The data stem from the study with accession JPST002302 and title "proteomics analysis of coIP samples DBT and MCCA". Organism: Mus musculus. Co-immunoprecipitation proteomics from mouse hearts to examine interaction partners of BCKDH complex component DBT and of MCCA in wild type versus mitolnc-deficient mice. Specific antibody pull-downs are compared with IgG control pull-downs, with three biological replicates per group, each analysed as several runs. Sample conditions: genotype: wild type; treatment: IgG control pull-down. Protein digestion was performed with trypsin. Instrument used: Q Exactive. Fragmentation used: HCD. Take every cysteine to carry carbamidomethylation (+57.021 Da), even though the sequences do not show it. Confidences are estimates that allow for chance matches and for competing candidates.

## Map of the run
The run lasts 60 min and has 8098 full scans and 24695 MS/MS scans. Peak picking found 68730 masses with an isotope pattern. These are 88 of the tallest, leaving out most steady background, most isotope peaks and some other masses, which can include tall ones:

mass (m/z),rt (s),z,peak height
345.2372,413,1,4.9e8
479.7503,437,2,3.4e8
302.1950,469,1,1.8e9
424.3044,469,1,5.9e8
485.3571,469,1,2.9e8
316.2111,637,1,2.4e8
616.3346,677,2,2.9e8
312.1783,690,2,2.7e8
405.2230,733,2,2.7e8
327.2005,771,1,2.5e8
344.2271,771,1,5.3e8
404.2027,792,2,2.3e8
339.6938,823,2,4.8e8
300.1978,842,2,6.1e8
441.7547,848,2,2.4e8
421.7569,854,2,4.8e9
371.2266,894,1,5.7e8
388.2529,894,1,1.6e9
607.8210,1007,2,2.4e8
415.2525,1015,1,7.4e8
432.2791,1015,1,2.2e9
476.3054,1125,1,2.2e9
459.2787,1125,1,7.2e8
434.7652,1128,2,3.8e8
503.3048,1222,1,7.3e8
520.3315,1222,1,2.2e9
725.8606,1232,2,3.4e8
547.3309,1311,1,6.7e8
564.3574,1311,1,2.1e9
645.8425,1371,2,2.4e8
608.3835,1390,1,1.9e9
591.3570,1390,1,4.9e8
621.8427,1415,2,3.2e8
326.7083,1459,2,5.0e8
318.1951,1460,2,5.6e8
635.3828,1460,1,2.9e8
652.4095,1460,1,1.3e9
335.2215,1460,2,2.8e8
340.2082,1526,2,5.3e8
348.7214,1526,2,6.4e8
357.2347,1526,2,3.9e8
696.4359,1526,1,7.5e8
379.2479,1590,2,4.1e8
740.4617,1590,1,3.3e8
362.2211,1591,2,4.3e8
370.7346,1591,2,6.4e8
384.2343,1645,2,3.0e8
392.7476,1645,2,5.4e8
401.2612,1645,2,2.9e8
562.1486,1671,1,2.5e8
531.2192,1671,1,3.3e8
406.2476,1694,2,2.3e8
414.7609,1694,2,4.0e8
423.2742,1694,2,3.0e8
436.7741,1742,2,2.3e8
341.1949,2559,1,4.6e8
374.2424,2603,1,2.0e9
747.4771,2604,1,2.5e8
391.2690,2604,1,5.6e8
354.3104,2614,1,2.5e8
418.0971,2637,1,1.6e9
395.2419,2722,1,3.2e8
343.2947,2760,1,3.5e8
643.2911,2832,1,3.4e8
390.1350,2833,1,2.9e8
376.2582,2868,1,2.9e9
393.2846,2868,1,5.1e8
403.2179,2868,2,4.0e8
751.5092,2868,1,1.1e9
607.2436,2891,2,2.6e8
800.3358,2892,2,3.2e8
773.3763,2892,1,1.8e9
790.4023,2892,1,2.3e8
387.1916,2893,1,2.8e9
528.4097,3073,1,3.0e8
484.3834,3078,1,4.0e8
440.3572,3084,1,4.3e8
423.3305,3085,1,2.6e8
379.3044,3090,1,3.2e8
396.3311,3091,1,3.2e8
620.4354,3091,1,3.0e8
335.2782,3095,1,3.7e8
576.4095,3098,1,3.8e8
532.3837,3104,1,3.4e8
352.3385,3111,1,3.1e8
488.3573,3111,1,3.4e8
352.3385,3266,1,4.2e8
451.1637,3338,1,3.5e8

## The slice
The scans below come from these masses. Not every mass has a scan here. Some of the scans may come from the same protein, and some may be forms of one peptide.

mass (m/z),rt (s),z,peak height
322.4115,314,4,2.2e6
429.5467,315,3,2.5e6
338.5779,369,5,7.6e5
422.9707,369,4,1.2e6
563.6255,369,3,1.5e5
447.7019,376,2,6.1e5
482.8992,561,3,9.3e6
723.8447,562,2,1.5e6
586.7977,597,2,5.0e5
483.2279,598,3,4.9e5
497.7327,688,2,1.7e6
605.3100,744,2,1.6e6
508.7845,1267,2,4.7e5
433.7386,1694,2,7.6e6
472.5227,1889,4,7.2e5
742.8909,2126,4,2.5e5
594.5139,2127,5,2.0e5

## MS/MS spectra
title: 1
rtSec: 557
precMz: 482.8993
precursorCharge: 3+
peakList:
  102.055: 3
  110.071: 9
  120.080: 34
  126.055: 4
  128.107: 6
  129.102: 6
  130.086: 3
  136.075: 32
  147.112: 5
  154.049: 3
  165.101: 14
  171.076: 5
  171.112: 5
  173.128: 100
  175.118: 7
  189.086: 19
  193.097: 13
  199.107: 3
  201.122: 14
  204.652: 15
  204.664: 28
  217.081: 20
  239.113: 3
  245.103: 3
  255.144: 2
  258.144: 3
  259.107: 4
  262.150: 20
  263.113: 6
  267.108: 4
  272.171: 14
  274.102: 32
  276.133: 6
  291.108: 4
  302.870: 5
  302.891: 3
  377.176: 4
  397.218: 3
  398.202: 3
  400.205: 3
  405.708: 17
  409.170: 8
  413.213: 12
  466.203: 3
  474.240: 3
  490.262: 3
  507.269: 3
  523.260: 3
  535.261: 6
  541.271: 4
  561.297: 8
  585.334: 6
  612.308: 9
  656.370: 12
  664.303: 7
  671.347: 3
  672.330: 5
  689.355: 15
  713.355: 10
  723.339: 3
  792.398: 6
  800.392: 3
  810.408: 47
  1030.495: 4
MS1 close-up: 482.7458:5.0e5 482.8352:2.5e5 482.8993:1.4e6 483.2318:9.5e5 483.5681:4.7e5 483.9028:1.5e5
Shortlist:
1. SLSEGYPTAQHEK, probability 99%
Source protein: Very long-chain specific acyl-CoA dehydrogenase, mitochondrial (Acadvl, P50544)
Explained peaks: 102.055 immonium E; 110.071 immonium H; 129.102 y_1-H2O; 130.086 y_1-NH3; 136.075 immonium Y; 147.112 y_1; 171.112 int(PT-CO); 173.128 a_2; 189.086 int(SE-CO); 199.107 int(PT); 201.122 b_2; 217.081 int(SE); 239.113 int(HE-CO); 258.144 y_2-H2O; 267.108 int(HE); 274.102 int(SEG); 398.202 int(PTAQ); 405.708 y_7++; 413.213 y_3; 466.203 int(AQHE); 523.260 y_4-H2O; 535.261 int(PTAQH); 541.271 y_4; 612.308 y_5; 664.303 int(PTAQHE); 713.355 y_6; 792.398 y_7-H2O; 810.408 y_7; 1030.495 y_9

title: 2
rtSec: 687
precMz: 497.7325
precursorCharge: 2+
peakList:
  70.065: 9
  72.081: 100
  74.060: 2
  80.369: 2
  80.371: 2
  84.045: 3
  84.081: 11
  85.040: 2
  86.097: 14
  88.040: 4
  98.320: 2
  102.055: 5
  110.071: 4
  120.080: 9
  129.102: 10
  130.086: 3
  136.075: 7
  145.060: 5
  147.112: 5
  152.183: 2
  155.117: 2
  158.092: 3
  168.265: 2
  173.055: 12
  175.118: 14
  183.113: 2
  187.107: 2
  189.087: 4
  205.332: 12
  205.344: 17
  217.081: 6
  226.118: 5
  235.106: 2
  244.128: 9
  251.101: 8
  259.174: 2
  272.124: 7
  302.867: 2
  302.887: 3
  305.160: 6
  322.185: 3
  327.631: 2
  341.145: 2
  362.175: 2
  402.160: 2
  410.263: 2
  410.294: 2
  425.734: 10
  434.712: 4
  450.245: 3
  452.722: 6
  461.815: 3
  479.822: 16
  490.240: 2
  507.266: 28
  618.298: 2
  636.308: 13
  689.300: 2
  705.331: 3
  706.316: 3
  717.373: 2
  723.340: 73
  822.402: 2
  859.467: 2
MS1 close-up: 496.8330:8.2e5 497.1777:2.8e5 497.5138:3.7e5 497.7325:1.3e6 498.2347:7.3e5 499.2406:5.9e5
Shortlist:
1. DGVSEGQFR, probability 99%
Source protein: Protein argonaute-3 (Ago3, Q8CJF9)
Explained peaks: 72.081 immonium V; 84.045 immonium E-H2O; 88.040 a_1; 102.055 immonium E; 120.080 immonium F; 145.060 a_2; 158.092 y_1-NH3; 173.055 b_2; 175.118 y_1; 187.107 int(VS); 189.087 int(SE-CO); 217.081 int(SE); 244.128 a_3; 272.124 b_3; 305.160 y_2-NH3; 322.185 y_2; 341.145 b_4-H2O; 362.175 y_6++; 402.160 int(SEGQ); 450.245 y_3; 490.240 y_4-NH3; 507.266 y_4; 618.298 y_5-H2O; 636.308 y_5; 705.331 y_6-H2O; 706.316 y_6-NH3; 723.340 y_6; 822.402 y_7

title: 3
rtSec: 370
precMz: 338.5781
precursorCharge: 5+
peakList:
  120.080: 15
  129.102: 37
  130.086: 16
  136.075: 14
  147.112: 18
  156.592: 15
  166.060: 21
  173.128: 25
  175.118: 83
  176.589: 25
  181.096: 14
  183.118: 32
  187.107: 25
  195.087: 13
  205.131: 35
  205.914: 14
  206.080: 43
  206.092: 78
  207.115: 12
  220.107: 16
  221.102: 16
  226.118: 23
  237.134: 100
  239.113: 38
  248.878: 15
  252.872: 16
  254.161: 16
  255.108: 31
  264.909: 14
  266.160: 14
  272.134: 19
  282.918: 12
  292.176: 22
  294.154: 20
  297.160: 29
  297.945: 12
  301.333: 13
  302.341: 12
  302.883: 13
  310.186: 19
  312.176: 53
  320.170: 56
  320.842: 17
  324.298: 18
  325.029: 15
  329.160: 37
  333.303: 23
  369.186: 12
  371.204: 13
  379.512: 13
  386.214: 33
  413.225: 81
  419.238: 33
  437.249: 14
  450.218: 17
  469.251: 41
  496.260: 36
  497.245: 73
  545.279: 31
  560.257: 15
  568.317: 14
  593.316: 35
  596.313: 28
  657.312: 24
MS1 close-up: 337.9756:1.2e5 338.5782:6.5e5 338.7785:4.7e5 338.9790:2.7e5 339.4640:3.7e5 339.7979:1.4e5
Shortlist:
1. VHTVVDRPQPM(ox)THR, probability 99%
Source protein: BAG family molecular chaperone regulator 3 (Bag3, Q9JLV1)
Explained peaks: 156.592 y_2++; 175.118 y_1; 207.115 y_3++; 237.134 b_2; 297.160 y_5-CH4SO++; 310.186 a_3; 312.176 y_2; 320.170 b_3-H2O; 329.160 y_5++; 369.186 int(DRP); 371.204 int(VDR); 413.225 y_3; 419.238 b_4-H2O; 437.249 b_4; 496.260 y_4-CH4SO; 497.245 int(DRPQ); 560.257 y_4; 593.316 y_5-CH4SO; 657.312 y_5

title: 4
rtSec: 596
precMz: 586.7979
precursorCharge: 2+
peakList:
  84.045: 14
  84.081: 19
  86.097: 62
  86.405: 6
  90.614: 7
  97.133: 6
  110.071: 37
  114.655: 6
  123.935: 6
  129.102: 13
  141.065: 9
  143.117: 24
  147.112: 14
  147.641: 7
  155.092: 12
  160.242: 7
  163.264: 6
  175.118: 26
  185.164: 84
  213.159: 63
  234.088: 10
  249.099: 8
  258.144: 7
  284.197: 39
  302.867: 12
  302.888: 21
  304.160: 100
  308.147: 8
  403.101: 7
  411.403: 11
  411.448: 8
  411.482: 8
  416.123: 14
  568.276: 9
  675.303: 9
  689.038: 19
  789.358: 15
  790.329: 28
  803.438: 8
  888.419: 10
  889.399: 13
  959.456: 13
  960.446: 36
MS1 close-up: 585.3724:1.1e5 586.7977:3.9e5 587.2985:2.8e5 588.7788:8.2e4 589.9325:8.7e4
Shortlist:
1. VLAVN(deam)QENER, probability 65%
2. VLAVNQEN(deam)ER, probability 35%
Source protein: Alpha-actinin-2 (Actn2, Q9JI91)
Explained peaks (best match): 84.045 immonium E-H2O; 86.097 immonium L/I; 175.118 y_1; 185.164 a_2; 213.159 b_2; 284.197 b_3; 304.160 y_2; 675.303 y_5; 790.329 y_6; 889.399 y_7

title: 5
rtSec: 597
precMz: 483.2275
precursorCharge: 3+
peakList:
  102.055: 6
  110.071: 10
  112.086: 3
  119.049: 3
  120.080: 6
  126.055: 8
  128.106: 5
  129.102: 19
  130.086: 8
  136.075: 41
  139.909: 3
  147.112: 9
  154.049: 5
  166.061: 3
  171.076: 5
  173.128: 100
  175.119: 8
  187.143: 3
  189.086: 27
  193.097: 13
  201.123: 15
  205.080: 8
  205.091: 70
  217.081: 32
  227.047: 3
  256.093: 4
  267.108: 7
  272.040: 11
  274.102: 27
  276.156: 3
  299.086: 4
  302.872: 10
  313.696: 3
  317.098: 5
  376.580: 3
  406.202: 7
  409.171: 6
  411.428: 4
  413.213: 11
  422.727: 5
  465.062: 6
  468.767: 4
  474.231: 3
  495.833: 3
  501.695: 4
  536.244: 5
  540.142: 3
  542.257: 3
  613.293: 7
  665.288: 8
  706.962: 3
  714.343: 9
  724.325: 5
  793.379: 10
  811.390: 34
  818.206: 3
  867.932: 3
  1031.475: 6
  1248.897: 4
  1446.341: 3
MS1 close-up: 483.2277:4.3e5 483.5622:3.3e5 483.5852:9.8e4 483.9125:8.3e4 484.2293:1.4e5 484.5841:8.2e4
Compared with scan 1, the neutral mass is about 0.98 Da heavier. Shared peaks include scan 1's b_2, y_1 and y_3. Moved by the same mass, divided by the ion's charge: that scan's y_4 to 542.257, y_5 to 613.293, y_6 to 714.343, y_7 to 811.390, y_7++ to 406.202.
Shortlist:
1. SLSEGYPTAQ(deam)HEK, probability 99%
Source protein: Very long-chain specific acyl-CoA dehydrogenase, mitochondrial (Acadvl, P50544)
Explained peaks: 102.055 immonium E; 110.071 immonium H; 129.102 y_1-H2O; 130.086 y_1-NH3; 136.075 immonium Y; 147.112 y_1; 173.128 a_2; 189.086 int(SE-CO); 201.123 b_2; 217.081 int(SE); 256.093 int(SEG-H2O); 267.108 int(Q(deam)H); 274.102 int(SEG); 276.156 y_2; 406.202 y_7++; 413.213 y_3; 536.244 int(PTAQ(deam)H); 542.257 y_4; 613.293 y_5; 665.288 int(PTAQ(deam)HE); 714.343 y_6; 793.379 y_7-H2O; 811.390 y_7; 1031.475 y_9

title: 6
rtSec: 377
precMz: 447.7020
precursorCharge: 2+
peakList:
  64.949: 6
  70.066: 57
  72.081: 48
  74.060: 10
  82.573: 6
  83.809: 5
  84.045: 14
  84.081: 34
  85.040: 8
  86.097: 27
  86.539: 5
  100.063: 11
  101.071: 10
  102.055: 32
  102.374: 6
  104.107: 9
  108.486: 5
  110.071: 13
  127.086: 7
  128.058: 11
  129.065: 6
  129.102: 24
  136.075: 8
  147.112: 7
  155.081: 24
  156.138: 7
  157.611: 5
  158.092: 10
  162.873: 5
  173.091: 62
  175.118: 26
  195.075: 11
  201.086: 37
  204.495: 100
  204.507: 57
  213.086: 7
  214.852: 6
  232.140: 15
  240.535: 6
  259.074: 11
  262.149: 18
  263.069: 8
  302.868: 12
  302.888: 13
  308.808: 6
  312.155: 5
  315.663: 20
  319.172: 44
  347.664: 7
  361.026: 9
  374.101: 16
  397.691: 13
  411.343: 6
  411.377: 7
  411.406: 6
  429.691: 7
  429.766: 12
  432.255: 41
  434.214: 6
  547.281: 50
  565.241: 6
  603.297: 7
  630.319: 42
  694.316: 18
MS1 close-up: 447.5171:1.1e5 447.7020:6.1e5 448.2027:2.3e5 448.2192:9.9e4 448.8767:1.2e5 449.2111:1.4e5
Shortlist:
1. AEM(ox)DLSGR, probability 99%
Source protein: Coagulation factor XIII A chain (F13a1, Q8BH61)
Explained peaks: 84.045 immonium E-H2O; 86.097 immonium L/I; 102.055 immonium E; 158.092 y_1-NH3; 173.091 a_2; 175.118 y_1; 201.086 b_2; 232.140 y_2; 315.663 y_6-CH4SO++; 319.172 y_3; 347.664 y_6++; 432.255 y_4; 547.281 y_5; 630.319 y_6-CH4SO; 694.316 y_6

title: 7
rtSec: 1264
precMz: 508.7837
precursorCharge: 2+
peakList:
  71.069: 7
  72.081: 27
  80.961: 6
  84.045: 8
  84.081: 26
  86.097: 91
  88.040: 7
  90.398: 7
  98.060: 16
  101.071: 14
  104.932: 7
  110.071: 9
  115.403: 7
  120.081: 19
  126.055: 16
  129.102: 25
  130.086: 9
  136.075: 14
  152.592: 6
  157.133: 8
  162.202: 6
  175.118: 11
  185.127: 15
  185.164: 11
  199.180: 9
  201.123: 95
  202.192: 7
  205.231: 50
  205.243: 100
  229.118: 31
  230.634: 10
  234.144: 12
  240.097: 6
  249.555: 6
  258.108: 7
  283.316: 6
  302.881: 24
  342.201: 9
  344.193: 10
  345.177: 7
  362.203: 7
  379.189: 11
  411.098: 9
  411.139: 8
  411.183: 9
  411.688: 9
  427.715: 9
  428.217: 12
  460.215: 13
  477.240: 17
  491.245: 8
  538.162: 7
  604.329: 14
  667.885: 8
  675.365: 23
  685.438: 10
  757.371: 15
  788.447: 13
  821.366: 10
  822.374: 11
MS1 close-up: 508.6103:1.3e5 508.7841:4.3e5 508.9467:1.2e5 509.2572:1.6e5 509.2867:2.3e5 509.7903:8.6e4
Shortlist:
1. DLLALEQSK, probability 99%
Source protein: Pyruvate dehydrogenase phosphatase regulatory subunit, mitochondrial (Pdpr, Q7TSQ8)
Explained peaks: 84.045 immonium E-H2O; 84.081 immonium K-NH3; 86.097 immonium L/I; 88.040 a_1; 101.071 immonium Q; 129.102 y_1-H2O; 130.086 y_1-NH3; 201.123 a_2; 229.118 b_2; 234.144 y_2; 342.201 b_3; 344.193 y_3-H2O; 345.177 y_3-NH3; 362.203 y_3; 491.245 y_4; 604.329 y_5; 675.365 y_6; 788.447 y_7

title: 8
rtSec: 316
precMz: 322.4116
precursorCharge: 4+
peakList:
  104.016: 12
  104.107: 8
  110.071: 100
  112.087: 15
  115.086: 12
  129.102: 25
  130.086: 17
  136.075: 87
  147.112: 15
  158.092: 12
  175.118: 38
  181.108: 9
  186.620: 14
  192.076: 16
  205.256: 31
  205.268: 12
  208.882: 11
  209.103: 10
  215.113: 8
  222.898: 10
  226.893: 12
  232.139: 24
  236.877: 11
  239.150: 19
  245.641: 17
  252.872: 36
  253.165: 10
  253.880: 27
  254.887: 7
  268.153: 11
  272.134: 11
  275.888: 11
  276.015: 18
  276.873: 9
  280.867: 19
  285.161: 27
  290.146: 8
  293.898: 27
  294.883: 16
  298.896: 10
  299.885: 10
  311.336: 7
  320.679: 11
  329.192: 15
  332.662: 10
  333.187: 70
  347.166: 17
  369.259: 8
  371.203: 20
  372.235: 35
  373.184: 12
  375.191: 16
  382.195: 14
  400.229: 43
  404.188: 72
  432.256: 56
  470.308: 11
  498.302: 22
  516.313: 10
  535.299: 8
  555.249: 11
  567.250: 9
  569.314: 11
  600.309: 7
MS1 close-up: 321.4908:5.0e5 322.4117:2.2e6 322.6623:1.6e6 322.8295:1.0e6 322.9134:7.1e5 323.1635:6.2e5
Shortlist:
1. VRDEM(ox)AHVTGR, probability 99%
Source protein: Protein argonaute-3 (Ago3, Q8CJF9)
Explained peaks: 110.071 immonium H; 112.087 immonium R-NH3; 158.092 y_1-NH3; 175.118 y_1; 215.113 y_2-NH3; 232.139 y_2; 239.150 b_2-NH3; 285.161 y_5++; 320.679 y_6++; 333.187 y_3; 371.203 b_3; 432.256 y_4; 569.314 y_5

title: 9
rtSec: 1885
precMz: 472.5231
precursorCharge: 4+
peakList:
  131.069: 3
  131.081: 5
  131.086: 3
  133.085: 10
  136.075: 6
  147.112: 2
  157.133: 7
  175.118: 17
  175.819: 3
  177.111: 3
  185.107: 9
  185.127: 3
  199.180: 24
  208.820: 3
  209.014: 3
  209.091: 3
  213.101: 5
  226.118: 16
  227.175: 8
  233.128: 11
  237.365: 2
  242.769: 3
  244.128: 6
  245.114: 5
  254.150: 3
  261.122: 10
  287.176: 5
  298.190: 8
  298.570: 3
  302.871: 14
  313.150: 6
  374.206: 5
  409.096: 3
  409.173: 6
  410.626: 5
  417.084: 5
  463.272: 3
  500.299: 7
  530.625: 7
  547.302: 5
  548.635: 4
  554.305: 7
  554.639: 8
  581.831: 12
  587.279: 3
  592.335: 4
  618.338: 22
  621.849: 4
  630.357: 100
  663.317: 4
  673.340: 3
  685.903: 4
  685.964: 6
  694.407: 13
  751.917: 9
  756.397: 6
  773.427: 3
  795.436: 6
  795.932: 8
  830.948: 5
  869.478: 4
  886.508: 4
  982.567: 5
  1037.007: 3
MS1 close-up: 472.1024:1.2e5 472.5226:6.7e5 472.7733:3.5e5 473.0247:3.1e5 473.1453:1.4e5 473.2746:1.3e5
Shortlist:
1. ILASDKPYILAEELRR, probability 99%
Source protein: Alpha-actinin-2 (Actn2, Q9JI91)
Explained peaks: 136.075 immonium Y; 157.133 int(LA-CO); 175.118 y_1; 185.127 int(LA); 199.180 a_2; 227.175 b_2; 233.128 int(PY-CO); 244.128 int(DK); 261.122 int(PY); 287.176 y_4++; 374.206 int(PYI); 463.272 y_11+++; 500.299 y_8++; 530.625 y_13+++; 554.305 y_14+++; 554.639 y_14+++ 13C; 581.831 y_9++; 621.849 y_10-NH3++; 630.357 y_10++; 694.407 y_11++; 751.917 y_12++; 756.397 y_6-NH3; 773.427 y_6; 795.436 y_13++; 795.932 y_13++ 13C; 830.948 y_14++; 869.478 y_7-NH3; 886.508 y_7; 982.567 y_8-NH3

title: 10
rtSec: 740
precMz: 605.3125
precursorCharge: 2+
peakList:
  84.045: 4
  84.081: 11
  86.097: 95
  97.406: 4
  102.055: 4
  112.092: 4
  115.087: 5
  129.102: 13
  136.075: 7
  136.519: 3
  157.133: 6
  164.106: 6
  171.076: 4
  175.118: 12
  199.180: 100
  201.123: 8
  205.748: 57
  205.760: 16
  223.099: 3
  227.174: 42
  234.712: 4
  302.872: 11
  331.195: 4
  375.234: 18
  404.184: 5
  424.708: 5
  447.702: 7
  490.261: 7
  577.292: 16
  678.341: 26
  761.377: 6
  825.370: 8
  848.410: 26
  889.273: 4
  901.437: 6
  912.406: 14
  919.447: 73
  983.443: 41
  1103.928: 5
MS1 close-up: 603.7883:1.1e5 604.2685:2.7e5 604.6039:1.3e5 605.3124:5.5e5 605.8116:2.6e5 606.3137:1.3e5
Shortlist:
1. LIASM(ox)TSDSLR, probability 99%
Source protein: Coagulation factor XIII A chain (F13a1, Q8BH61)
Explained peaks: 86.097 immonium L/I; 175.118 y_1; 199.180 a_2; 201.123 int(SL); 227.174 b_2; 375.234 y_3; 404.184 y_7-H2O++; 447.702 y_8-H2O++; 490.261 y_4; 577.292 y_5; 678.341 y_6; 761.377 y_7-CH4SO; 825.370 y_7; 848.410 y_8-CH4SO; 912.406 y_8; 919.447 y_9-CH4SO; 983.443 y_9

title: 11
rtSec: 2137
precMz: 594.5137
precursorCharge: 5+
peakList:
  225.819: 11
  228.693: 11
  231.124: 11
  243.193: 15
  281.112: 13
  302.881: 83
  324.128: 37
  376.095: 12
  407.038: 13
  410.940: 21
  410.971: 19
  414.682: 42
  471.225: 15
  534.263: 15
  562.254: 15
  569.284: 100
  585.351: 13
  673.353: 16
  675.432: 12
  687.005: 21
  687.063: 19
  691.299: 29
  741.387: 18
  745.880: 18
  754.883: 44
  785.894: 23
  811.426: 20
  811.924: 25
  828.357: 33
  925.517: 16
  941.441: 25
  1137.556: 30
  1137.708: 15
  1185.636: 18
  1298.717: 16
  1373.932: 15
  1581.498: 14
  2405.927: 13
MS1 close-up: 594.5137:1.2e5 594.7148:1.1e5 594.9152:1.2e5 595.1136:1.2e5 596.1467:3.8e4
Shortlist:
1. EGHPIYPQLRPGYIPIPVLHEGSENR, probability 90%
Source protein: BAG family molecular chaperone regulator 3 (Bag3, Q9JLV1)
Explained peaks: 324.128 b_3; 414.682 y_7++; 471.225 y_8++; 534.263 b_5; 562.254 y_5; 569.284 y_10++; 673.353 b_12++; 691.299 y_6; 745.880 b_13-H2O++; 754.883 b_13++; 811.426 b_14++; 811.924 b_14++ 13C; 828.357 y_7; 941.441 y_8; 1137.556 y_10

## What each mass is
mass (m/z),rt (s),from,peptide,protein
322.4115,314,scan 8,VRDEM(ox)AHVTGR,Ago3
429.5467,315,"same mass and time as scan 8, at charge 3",VRDEM(ox)AHVTGR,Ago3
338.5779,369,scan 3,VHTVVDRPQPM(ox)THR,Bag3
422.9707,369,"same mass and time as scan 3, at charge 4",VHTVVDRPQPM(ox)THR,Bag3
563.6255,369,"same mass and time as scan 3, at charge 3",VHTVVDRPQPM(ox)THR,Bag3
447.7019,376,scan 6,AEM(ox)DLSGR,F13a1
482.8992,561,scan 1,SLSEGYPTAQHEK,Acadvl
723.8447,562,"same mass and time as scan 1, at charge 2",SLSEGYPTAQHEK,Acadvl
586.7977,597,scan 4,VLAVN(deam)QENER (site uncertain),Actn2
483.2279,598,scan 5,SLSEGYPTAQ(deam)HEK,Acadvl
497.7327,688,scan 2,DGVSEGQFR,Ago3
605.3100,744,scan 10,LIASM(ox)TSDSLR,F13a1
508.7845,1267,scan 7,DLLALEQSK,Pdpr
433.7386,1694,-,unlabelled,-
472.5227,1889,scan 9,ILASDKPYILAEELRR,Actn2
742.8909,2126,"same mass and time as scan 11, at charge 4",EGHPIYPQLRPGYIPIPVLHEGSENR,Bag3
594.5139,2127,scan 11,EGHPIYPQLRPGYIPIPVLHEGSENR,Bag3

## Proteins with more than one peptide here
- Scans 2 and 8: 2 peptides of Protein argonaute-3 (Ago3, Q8CJF9). These scans cover residues 402-412 and 670-678 of its 860 residues.
- Scans 3 and 11: 2 peptides of BAG family molecular chaperone regulator 3 (Bag3, Q9JLV1). These scans cover residues 83-108 and 301-314 of its 577 residues.
- Scans 4 and 9: 2 peptides of Alpha-actinin-2 (Actn2, Q9JI91). These scans cover residues 272-281 and 837-852 of its 894 residues.
- Scans 6 and 10: 2 peptides of Coagulation factor XIII A chain (F13a1, Q8BH61). These scans cover residues 246-253 and 706-716 of its 732 residues.